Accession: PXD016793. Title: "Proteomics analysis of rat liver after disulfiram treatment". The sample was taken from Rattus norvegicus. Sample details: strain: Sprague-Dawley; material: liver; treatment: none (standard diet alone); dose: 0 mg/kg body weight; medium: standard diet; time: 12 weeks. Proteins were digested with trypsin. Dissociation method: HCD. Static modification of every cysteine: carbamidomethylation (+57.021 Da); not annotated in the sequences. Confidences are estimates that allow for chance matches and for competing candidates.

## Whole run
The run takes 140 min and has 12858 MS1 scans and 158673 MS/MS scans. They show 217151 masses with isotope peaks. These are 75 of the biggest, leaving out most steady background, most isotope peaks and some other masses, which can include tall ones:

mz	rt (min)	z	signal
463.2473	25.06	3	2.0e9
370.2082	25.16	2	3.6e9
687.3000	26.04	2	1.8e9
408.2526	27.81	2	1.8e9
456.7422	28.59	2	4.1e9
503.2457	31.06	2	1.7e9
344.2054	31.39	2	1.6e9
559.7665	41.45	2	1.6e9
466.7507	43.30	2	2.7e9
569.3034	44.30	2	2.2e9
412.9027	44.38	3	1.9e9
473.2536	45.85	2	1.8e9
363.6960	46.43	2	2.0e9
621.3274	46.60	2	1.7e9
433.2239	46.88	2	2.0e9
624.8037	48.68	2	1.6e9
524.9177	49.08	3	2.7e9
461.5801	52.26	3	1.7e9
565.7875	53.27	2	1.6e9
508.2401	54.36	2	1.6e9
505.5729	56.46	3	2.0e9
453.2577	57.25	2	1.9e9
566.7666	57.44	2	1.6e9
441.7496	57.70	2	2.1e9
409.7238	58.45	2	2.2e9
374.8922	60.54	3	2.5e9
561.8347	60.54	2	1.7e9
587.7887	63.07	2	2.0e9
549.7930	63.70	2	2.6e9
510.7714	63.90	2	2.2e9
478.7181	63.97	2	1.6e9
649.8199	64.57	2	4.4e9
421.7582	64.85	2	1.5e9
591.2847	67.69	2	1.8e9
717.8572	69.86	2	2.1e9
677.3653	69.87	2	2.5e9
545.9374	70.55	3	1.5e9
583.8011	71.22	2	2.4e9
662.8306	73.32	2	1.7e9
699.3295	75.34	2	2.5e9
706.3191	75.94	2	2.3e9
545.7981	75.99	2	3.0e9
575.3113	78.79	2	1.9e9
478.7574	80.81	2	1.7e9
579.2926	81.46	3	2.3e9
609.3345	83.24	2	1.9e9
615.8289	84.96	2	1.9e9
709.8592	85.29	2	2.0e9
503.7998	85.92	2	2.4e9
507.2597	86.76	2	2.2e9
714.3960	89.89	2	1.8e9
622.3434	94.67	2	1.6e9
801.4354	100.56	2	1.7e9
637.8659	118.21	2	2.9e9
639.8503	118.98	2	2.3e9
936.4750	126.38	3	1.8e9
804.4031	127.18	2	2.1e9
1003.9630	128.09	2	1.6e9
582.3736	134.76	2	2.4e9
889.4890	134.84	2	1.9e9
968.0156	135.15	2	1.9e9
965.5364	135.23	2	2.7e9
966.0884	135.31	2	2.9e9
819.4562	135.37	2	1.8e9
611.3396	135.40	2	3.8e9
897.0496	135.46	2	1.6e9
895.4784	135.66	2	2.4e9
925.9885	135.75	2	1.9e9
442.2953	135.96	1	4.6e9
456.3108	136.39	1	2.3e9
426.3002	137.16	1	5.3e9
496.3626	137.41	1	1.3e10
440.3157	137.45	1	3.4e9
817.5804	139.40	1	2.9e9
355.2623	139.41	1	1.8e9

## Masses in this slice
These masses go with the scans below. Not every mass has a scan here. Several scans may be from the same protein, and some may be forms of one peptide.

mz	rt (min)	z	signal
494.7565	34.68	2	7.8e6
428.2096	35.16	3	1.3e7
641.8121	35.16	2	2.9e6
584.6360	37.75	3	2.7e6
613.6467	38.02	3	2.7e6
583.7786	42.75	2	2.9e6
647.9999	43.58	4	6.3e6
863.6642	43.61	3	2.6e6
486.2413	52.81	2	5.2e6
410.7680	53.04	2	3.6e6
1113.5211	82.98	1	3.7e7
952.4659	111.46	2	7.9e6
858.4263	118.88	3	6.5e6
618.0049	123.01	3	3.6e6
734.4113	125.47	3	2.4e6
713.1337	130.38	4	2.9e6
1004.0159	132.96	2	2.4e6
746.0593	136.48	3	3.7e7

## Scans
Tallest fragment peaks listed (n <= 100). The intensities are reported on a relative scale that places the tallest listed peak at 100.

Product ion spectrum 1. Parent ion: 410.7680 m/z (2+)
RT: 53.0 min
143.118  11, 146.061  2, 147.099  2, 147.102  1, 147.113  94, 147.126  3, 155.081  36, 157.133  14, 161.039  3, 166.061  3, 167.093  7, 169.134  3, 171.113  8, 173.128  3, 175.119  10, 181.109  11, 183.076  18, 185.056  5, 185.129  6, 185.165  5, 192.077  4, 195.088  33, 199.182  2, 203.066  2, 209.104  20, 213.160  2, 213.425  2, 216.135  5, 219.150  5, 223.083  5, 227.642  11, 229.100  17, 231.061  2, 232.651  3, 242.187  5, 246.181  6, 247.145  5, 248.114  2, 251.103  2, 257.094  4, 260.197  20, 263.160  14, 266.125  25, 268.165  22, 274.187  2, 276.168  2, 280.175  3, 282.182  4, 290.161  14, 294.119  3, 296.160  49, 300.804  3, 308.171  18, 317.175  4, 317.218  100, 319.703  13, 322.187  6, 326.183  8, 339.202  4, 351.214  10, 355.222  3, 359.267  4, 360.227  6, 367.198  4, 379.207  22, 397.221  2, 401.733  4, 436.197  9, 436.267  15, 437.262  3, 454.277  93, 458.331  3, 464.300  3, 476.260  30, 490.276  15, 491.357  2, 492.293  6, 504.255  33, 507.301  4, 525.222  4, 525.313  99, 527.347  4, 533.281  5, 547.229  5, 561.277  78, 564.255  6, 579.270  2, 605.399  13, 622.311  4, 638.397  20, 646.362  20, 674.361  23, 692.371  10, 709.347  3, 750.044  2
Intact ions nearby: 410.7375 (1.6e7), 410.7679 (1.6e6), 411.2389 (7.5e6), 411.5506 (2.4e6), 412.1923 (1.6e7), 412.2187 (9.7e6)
Peak identities:
147.113,y1
246.181,y2
359.267,y3
458.331,y4
605.399,y5
216.135,b2
Shortlist:
#1 SKFVLVK (toss-up, 50%)

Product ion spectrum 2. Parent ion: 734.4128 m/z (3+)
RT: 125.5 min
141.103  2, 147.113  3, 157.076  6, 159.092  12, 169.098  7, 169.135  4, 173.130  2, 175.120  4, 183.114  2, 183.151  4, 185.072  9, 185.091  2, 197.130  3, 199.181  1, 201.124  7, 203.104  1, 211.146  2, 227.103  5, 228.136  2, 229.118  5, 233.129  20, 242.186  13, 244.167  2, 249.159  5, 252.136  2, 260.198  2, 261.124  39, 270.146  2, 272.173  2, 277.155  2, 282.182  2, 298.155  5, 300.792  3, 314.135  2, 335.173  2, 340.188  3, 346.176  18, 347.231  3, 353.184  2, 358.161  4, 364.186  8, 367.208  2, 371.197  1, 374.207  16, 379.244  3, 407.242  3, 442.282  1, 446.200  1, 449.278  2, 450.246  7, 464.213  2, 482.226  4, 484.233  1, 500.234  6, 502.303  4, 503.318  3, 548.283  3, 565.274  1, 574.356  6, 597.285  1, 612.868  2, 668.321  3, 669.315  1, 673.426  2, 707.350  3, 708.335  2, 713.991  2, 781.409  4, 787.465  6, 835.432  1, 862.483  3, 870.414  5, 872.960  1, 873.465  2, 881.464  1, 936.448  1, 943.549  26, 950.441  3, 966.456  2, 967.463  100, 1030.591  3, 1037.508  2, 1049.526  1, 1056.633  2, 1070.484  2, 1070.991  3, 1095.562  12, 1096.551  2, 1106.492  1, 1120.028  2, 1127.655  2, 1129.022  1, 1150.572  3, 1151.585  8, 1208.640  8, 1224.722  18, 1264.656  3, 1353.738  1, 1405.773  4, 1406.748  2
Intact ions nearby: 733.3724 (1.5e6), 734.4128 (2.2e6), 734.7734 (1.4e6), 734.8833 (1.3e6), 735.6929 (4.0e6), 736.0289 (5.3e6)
Peak identities:
175.120,y1
272.173,y2
442.282,y4
367.208,y7^2+
943.549,y9
1056.633,y10
1127.655,y11
1224.722,y12
612.868,y12^2+
862.483,y17^2+
201.124,b2
364.186,b3
183.114,b2-H2O
346.176,b3-H2O
173.130,a2
Shortlist:
#1 LSYLPATTEPALPIPGHGLPR selected as M+1 (near certain, 99%)

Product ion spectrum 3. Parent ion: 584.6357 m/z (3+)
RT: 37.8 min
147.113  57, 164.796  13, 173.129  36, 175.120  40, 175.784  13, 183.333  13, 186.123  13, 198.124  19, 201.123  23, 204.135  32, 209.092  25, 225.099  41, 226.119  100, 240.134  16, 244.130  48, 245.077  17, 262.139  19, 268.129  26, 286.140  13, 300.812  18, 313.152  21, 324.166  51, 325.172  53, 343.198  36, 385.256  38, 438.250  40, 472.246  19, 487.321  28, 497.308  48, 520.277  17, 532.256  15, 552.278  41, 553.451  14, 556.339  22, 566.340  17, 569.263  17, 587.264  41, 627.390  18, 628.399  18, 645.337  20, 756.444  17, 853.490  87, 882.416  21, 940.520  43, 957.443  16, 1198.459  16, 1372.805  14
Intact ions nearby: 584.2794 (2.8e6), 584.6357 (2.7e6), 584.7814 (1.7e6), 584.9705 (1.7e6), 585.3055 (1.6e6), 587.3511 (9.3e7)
Peak identities:
175.120,y1
385.256,y3
627.390,y5
756.444,y6
853.490,y7
940.520,y8
244.130,b2
343.198,b3
472.246,b4
587.264,b5
226.119,b2-H2O
569.263,b5-H2O
313.152,internal PQS
Shortlist:
#1 DKVEDPQSPENKPLR (near certain, 99%)

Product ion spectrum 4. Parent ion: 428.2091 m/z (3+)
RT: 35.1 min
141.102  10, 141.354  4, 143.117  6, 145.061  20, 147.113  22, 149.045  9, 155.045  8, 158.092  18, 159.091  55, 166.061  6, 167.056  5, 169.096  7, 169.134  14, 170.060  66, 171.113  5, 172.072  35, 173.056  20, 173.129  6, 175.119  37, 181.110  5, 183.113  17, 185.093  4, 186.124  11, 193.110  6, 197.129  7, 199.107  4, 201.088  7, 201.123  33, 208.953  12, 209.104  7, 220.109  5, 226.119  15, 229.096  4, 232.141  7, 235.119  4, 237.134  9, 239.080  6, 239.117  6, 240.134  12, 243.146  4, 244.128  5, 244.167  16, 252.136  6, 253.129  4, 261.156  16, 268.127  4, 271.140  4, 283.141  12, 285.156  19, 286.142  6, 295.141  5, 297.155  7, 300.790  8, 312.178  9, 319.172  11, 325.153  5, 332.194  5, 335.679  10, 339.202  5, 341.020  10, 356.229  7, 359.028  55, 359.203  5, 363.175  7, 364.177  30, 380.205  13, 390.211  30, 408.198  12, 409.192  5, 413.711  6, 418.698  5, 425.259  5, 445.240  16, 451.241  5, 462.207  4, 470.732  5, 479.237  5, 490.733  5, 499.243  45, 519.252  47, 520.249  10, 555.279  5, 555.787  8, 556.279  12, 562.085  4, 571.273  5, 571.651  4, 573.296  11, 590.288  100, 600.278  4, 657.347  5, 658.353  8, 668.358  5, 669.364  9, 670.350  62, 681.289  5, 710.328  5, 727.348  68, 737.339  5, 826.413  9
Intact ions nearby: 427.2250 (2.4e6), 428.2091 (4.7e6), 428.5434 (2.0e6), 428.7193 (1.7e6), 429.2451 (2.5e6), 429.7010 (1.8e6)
Peak identities:
175.119,y1
232.141,y2
319.172,y3
390.211,y4
519.252,y5
590.288,y6
727.348,y7
364.177,y7^2+
826.413,y8
413.711,y8^2+
470.732,y9^2+
499.243,y10^2+
555.787,y11^2+
173.056,b2
286.142,b3
556.279,b6
158.092,y1-NH3
710.328,y7-NH3
490.733,y10-NH3^2+
155.045,b2-H2O
268.127,b3-H2O
325.153,b4-H2O
145.061,a2
271.140,internal GNV
285.156,internal LGN
408.198,internal GNVH
Shortlist:
#1 GDLGNVHAEASGR (near certain, 99%)

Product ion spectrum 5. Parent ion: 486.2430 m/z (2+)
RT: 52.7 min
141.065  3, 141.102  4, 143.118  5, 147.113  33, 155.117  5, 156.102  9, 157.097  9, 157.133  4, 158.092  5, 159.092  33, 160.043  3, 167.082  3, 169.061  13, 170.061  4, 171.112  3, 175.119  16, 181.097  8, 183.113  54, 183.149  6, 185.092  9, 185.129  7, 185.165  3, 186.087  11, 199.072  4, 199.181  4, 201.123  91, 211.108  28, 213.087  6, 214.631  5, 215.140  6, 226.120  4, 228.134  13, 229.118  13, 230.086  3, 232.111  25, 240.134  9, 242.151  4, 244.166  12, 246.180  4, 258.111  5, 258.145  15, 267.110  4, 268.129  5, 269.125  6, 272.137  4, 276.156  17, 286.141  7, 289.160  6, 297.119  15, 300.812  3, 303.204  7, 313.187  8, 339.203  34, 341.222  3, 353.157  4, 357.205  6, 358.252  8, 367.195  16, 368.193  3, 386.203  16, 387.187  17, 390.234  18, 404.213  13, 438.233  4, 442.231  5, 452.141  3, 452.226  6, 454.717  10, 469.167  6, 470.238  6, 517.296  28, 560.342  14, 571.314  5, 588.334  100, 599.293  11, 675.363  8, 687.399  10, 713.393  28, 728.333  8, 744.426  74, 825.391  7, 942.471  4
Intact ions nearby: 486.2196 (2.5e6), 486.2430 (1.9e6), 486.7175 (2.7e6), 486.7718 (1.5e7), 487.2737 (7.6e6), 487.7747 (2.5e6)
Peak identities:
147.113,y1
246.180,y2
303.204,y3
390.234,y4
560.342,y6
675.363,y7
169.061,b2
297.119,b3
469.167,b5
452.141,b5-NH3
141.065,a2
269.125,a3
Shortlist:
#1 (pyro)-QGQDGLSGVK (very likely, 90%)
Looks chimeric with: M(ox)PEFYNR, 2+, precursor 486.72. Ions: y1 175.119, y2 289.160, y3 452.226, y4 599.293, y5 728.333, y6 825.391

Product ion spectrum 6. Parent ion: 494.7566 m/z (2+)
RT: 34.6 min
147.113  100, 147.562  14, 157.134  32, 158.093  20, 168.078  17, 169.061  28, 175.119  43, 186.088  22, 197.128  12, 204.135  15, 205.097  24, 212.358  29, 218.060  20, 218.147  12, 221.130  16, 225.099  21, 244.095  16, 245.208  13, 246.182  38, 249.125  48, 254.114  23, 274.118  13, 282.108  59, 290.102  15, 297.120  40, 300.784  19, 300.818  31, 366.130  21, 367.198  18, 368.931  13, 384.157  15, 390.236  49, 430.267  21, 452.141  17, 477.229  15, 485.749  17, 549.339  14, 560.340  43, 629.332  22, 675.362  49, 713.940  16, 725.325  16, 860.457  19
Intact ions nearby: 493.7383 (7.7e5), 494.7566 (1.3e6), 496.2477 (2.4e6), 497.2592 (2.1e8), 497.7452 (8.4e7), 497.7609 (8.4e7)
Against scan 5, the neutral mass is about 17.03 Da heavier. Shared peaks include scan 5's y1, y2, y4, y6 and y7. Moved by the same mass: that scan's b2 to 186.088.
Peak identities:
147.113,y1
246.182,y2
390.236,y4
560.340,y6
675.362,y7
860.457,y9
186.088,b2
168.078,b2-H2O
169.061,b2-NH3
297.120,b3-NH3
725.325,b8-H2O
158.093,a2
485.749,p-H2O^2+
244.095,internal QD
Shortlist:
#1 QGQDGLSGVK (near certain, 99%)

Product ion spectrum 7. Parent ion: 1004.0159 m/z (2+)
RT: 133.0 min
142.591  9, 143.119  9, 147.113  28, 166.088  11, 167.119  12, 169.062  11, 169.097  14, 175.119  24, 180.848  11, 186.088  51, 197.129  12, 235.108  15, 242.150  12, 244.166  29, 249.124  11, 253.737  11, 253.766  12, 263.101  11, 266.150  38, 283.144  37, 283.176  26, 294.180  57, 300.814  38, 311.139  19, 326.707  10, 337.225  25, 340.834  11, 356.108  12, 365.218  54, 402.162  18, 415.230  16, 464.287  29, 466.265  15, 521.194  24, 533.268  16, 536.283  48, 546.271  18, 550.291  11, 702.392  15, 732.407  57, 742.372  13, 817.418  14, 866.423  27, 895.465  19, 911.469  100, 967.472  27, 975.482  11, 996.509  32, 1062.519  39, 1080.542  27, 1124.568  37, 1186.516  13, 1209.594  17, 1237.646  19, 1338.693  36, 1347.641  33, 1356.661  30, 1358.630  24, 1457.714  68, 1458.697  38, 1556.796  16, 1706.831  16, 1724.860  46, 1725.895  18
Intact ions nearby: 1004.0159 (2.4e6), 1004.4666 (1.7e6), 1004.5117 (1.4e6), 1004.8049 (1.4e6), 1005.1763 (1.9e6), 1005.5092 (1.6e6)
Peak identities:
147.113,y1
294.180,y2
464.287,y4
866.423,y8
967.472,y9
1080.542,y10
1209.594,y11
1356.661,y12
1457.714,y13
1556.796,y14
1724.860,y16
911.469,y17^2+
186.088,b2
283.144,b3
550.291,b6
1706.831,y16-H2O
169.062,b2-NH3
533.268,b6-NH3
1124.568,b11-NH3
169.097,internal PA
249.124,internal TF
266.150,internal PPA
365.218,internal PPAV
466.265,internal PPAVT
Shortlist:
#1 ANPPAVTFELTGETDGIFK (very likely, 90%)

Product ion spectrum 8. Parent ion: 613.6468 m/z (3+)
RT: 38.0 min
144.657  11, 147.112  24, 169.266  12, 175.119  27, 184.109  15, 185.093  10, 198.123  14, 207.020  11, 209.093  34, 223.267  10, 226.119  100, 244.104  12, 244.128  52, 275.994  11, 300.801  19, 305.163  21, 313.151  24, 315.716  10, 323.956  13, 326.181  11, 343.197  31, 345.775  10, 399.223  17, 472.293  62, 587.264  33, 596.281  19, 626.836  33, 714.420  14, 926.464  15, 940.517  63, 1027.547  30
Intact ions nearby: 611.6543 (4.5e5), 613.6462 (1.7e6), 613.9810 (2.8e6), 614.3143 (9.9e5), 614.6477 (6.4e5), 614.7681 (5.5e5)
Against scan 3, the neutral mass is about 87.03 Da heavier. Shared peaks include that scan's b2, b3 and b5. Moved by the same mass: that scan's y3 to 472.293 (y4 here), y5 to 714.420 (y6 here), y7 to 940.517 (y8 here), y8 to 1027.547 (y9 here).
Peak identities:
472.293,y4
714.420,y6
940.517,y8
1027.547,y9
626.836,y11^2+
244.128,b2
343.197,b3
587.264,b5
226.119,b2-H2O
185.093,internal SP
313.151,internal PQS
Shortlist:
#1 DKVEDPQSPENKPLRS (very likely, 90%)

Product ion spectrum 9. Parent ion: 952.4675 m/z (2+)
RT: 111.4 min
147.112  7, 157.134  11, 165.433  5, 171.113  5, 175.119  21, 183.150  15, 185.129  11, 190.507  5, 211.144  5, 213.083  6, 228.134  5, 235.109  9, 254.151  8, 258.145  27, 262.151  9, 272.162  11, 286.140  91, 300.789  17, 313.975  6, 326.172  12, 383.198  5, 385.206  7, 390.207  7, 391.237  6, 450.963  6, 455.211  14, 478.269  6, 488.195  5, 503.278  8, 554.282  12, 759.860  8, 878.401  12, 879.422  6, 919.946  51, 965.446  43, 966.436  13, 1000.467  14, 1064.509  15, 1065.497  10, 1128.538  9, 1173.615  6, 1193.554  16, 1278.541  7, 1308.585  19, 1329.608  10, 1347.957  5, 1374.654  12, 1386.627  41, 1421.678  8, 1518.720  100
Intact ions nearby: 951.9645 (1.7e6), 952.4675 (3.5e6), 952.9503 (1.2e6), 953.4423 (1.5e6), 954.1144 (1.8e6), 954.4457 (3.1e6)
Peak identities:
175.119,y1
262.151,y2
390.207,y3
965.446,y9
1064.509,y10
1193.554,y11
1308.585,y12
1421.678,y13
1518.720,y14
759.860,y14^2+
286.140,b3
385.206,b4
258.145,a3
171.113,internal GL
183.150,internal PL-CO
211.144,internal PL
254.151,internal GTL-H2O
272.162,internal GTL
326.172,internal PLD
455.211,internal PLDE
554.282,internal PLDEV
Shortlist:
#1 DGLVPLDEVSGCGTLQSR selected as M+1 (near certain, 99%)

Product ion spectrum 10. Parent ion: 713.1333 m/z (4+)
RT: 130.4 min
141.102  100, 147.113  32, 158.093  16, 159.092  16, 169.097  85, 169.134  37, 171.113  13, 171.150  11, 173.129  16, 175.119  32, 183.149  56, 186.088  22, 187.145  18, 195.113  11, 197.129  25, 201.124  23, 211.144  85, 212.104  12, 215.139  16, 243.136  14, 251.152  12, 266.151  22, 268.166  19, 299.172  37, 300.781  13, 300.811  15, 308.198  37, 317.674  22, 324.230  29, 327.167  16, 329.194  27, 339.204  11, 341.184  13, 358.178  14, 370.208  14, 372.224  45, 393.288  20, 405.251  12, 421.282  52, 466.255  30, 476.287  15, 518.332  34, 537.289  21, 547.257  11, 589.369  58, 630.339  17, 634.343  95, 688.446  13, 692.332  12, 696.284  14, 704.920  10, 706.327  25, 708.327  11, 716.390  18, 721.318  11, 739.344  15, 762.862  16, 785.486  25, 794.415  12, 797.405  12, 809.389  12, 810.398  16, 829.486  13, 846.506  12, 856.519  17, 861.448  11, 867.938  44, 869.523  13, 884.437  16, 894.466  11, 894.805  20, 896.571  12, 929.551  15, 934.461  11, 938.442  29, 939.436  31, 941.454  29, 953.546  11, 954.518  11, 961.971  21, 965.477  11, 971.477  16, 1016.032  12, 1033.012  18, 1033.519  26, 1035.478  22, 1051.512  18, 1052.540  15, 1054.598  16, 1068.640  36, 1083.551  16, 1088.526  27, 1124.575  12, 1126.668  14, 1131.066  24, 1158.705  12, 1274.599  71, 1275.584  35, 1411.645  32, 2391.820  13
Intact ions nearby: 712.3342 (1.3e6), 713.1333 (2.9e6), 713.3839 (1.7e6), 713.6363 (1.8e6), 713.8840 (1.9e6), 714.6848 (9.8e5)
Peak identities:
175.119,y1
329.194,y3
466.255,y4
537.289,y5
634.343,y6
317.674,y6^2+
797.405,y7
884.437,y8
941.454,y9
1088.526,y10
1274.599,y12
1411.645,y13
706.327,y13^2+
762.862,y14^2+
867.938,y16^2+
961.971,y18^2+
1033.012,y20^2+
1131.066,y22^2+
894.466,y26^3+
169.097,b2
266.151,b3
476.287,b5
589.369,b6
785.486,b8
856.519,b9
158.093,y1-NH3
810.398,y15-H2O^2+
141.102,a2
268.166,internal PVA
308.198,internal PPL
324.230,internal PLL
339.204,internal PVAA
405.251,internal PPPL
421.282,internal PPLL
518.332,internal PPPLL
894.805,y26^3+ isotope
1033.519,y20^2+ isotope
Shortlist:
#1 APPPLLPVAASTPILHGEFGSYPAHGPR (near certain, 99%)

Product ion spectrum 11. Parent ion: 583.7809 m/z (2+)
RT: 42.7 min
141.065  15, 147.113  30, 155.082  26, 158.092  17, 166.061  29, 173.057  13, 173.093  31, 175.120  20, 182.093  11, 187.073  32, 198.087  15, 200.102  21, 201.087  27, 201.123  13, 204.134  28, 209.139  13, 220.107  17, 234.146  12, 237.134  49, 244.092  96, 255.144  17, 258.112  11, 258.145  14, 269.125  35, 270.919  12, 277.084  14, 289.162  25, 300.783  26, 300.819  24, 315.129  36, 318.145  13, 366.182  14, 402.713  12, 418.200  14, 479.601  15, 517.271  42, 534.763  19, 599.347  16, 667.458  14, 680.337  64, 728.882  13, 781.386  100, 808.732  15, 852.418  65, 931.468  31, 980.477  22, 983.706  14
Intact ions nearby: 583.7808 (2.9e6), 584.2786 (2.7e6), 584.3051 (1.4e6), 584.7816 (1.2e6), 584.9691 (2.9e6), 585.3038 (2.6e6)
Peak identities:
175.120,y1
289.162,y2
418.200,y3
517.271,y4
680.337,y5
781.386,y6
852.418,y7
980.477,y9
187.073,b2
244.092,b3
315.129,b4
158.092,y1-NH3
155.082,internal AT-H2O
173.057,internal DG
173.093,internal AT
200.102,internal GAA
Shortlist:
#1 ADGAATYVENR (very likely, 90%)

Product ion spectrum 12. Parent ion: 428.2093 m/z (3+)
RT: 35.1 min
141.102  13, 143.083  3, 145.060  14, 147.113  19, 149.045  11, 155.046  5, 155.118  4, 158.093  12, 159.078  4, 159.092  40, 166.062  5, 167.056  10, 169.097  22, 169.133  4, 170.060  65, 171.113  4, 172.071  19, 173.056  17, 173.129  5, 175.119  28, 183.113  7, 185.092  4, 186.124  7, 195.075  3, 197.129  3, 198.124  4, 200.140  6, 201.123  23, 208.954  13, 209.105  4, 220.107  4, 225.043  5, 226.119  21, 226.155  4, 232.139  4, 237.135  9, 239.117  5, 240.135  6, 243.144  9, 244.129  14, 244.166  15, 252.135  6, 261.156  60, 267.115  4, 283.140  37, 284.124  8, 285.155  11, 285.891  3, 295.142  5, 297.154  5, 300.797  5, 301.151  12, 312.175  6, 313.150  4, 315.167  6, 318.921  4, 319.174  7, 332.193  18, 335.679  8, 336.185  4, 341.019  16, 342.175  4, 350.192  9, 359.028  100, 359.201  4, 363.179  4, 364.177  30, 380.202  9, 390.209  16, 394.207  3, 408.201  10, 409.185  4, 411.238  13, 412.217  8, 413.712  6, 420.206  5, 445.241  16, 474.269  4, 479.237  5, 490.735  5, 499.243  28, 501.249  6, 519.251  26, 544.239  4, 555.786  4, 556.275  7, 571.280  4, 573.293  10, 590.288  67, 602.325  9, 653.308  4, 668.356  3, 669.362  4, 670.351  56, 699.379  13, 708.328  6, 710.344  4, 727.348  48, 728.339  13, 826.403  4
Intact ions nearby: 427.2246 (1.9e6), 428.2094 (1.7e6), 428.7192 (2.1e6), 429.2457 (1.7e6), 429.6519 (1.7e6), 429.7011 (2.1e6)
The same precursor as scan 4 and at about the same time. Recurring here: scan 4's y4, y5, y6, y7, y7^2+, y8^2+, y10^2+ and y11^2+.
Peak identities:
175.119,y1
232.139,y2
319.174,y3
390.209,y4
519.251,y5
590.288,y6
727.348,y7
364.177,y7^2+
413.712,y8^2+
499.243,y10^2+
555.786,y11^2+
173.056,b2
556.275,b6
158.093,y1-NH3
490.735,y10-NH3^2+
155.046,b2-H2O
145.060,a2
285.155,internal LGN
408.201,internal GNVH
409.185,internal HAEA
Shortlist:
#1 GDLGNVHAEASGR (near certain, 99%)

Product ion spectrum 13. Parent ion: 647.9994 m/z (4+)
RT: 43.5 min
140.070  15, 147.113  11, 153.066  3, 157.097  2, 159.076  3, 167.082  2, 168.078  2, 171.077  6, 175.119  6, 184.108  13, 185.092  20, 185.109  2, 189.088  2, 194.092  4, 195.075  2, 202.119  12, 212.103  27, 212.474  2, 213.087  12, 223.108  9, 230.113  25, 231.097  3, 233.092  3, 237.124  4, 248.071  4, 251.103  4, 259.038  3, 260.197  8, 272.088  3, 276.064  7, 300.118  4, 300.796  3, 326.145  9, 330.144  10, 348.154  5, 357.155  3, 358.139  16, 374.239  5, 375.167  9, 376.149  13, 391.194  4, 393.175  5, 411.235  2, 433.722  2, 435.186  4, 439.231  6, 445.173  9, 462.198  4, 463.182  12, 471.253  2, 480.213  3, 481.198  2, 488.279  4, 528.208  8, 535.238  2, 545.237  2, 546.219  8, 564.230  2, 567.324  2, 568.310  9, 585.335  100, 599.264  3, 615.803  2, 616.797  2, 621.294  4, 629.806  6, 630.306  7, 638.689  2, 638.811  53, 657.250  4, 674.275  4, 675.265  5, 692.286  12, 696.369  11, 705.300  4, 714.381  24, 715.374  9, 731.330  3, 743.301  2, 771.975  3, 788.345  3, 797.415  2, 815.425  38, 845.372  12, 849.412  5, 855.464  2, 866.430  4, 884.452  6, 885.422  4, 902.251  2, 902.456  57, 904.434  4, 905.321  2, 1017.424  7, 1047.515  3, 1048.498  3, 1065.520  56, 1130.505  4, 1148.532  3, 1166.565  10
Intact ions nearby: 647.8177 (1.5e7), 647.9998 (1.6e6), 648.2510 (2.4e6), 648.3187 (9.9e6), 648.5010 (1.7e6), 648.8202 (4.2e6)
Peak identities:
175.119,y1
391.194,y3
731.330,y6
788.345,y7
845.372,y8
535.238,y10^2+
357.155,y10^3+
599.264,y12^2+
705.300,y14^2+
771.975,y22^3+
276.064,b2
248.071,a2
Shortlist:
#1 DCSSCGDHFNPDGASHGGPQDTDR (very likely, 90%)
Looks chimeric with: QTYSTEPNNLK, 2+, precursor 647.82. Ions: y1 147.113, b2 230.113, y2 260.197, y3 374.239, b3 393.175, y4 488.279, y5 585.335, y6 714.381, y7 815.425, y8 902.456, y9 1065.520, y10 1166.565

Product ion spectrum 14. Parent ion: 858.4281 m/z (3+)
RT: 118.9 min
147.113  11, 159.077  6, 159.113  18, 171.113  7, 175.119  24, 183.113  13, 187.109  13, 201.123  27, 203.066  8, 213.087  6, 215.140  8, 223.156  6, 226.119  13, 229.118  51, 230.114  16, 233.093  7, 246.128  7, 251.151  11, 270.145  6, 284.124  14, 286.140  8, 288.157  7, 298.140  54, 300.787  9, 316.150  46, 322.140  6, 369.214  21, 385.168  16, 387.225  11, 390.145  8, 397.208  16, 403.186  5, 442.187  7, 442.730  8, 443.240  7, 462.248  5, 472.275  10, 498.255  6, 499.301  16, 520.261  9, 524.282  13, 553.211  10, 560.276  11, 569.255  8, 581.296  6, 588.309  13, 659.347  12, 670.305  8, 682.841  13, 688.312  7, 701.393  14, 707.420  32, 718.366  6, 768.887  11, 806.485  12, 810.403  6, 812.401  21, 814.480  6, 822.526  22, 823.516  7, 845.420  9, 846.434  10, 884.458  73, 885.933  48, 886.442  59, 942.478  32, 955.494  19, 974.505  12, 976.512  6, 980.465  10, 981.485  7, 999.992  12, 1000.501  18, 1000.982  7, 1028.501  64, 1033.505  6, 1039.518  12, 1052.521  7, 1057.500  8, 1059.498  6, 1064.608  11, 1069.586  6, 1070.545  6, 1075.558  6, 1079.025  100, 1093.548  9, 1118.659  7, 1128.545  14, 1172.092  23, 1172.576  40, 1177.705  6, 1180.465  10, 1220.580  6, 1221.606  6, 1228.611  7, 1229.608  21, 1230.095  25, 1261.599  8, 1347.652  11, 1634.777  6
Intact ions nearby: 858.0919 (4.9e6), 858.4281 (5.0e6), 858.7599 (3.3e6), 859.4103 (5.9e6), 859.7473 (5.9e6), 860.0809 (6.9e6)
Peak identities:
175.119,y1
524.282,y4
1039.518,y8
520.261,y8^2+
682.841,y11^2+
718.366,y12^2+
768.887,y13^2+
812.401,y14^2+
885.933,y15^2+
942.478,y16^2+
999.992,y17^2+
1028.501,y18^2+
1079.025,y19^2+
229.118,b2
316.150,b3
688.312,b7
569.255,y9-NH3^2+
1347.652,y11-NH3
1220.580,y22-H2O^2+
298.140,b3-H2O
397.208,b4-H2O
498.255,b5-H2O
670.305,b7-H2O
1059.498,b20-NH3^2+
201.123,a2
288.157,a3
159.077,internal TG
159.113,internal SV-CO
187.109,internal SV
203.066,internal DS
270.145,internal TAP
286.140,internal GDI
886.442,y15^2+ isotope
1000.501,y17^2+ isotope
Shortlist:
#1 IDSVTGDIFSTAPLDRETESVYR selected as M+2 (near certain, 99%)

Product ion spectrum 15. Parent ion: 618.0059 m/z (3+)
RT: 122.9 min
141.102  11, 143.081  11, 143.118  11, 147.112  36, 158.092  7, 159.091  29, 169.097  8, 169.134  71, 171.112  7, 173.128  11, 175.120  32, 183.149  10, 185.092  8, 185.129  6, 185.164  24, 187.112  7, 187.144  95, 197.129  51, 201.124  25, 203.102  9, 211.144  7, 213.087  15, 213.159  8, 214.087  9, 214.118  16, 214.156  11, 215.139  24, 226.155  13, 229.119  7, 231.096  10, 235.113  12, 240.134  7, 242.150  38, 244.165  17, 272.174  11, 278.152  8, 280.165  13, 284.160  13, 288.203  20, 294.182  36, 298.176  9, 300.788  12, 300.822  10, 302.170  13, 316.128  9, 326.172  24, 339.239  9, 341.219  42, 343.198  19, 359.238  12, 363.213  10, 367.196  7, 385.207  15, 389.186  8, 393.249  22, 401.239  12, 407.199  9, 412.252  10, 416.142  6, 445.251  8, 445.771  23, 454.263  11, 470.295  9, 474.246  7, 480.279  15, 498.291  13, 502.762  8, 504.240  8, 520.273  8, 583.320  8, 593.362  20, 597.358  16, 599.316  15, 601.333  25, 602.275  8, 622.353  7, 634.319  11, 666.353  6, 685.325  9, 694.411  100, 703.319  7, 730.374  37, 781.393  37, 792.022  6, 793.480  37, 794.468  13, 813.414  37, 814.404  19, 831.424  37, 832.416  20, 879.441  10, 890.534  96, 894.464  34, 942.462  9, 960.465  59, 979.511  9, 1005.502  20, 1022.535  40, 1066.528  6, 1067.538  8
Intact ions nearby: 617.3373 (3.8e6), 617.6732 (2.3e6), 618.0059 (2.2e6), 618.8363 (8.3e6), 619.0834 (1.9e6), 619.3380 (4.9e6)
Peak identities:
147.112,y1
294.182,y2
393.249,y3
197.129,y3^2+
593.362,y5
694.411,y6
793.480,y7
890.534,y8
445.771,y8^2+
226.155,b2
339.239,b3
454.263,b4
601.333,b5
730.374,b6
831.424,b7
960.465,b8
583.320,b5-H2O
813.414,b7-H2O
814.404,b7-NH3
942.462,b8-H2O
280.165,internal PVT-H2O
284.160,internal TSI-H2O
298.176,internal PVT
302.170,internal TSI
326.172,internal PLD
385.207,internal PVTS
401.239,internal VTSI
498.291,internal PVTSI
597.358,internal PVTSIV
Shortlist:
#1 KPLDFETEPVTSIVFK selected as M+2 (near certain, 99%)

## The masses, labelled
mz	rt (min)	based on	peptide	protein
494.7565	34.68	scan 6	QGQDGLSGVK	Erp29
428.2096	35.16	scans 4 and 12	GDLGNVHAEASGR	Ccs
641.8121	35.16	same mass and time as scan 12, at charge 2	GDLGNVHAEASGR	Ccs
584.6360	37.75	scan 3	DKVEDPQSPENKPLR	Cdh17
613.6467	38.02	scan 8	DKVEDPQSPENKPLRS	Cdh17
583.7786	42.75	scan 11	ADGAATYVENR	Sphk2
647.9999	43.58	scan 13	DCSSCGDHFNPDGASHGGPQDTDR	Ccs
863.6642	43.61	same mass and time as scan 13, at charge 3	DCSSCGDHFNPDGASHGGPQDTDR	Ccs
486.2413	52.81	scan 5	(pyro)-QGQDGLSGVK	Erp29
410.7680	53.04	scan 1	SKFVLVK (only a guess)	Erp29, if the peptide is right
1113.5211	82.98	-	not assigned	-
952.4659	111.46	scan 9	DGLVPLDEVSGCGTLQSR selected as M+1	Sphk2
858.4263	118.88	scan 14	IDSVTGDIFSTAPLDRETESVYR selected as M+2	Cdh17
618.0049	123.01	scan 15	KPLDFETEPVTSIVFK selected as M+2	Cdh17
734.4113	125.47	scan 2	LSYLPATTEPALPIPGHGLPR selected as M+1	Sphk2
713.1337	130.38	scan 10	APPPLLPVAASTPILHGEFGSYPAHGPR	Sphk2
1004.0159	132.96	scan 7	ANPPAVTFELTGETDGIFK	Cdh17
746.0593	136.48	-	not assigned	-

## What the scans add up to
- Scans 2, 9, 10 and 11: 4 peptides of sphingosine kinase (Sphk2, A6JB73). These scans cover residues 2-29, 54-71, 102-112 and 341-361 of its 616 residues.
- Scans 3, 7, 8, 14 and 15: 5 peptides of Cadherin-17 (Cdh17, P55281). These scans cover residues 52-70, 516-531, 611-633 and 812-827 of its 827 residues.
- Scans 4, 12 and 13: 2 peptides of Copper chaperone for superoxide dismutase (Ccs, Q9JK72). These scans cover residues 140-163 and 166-178 of its 274 residues.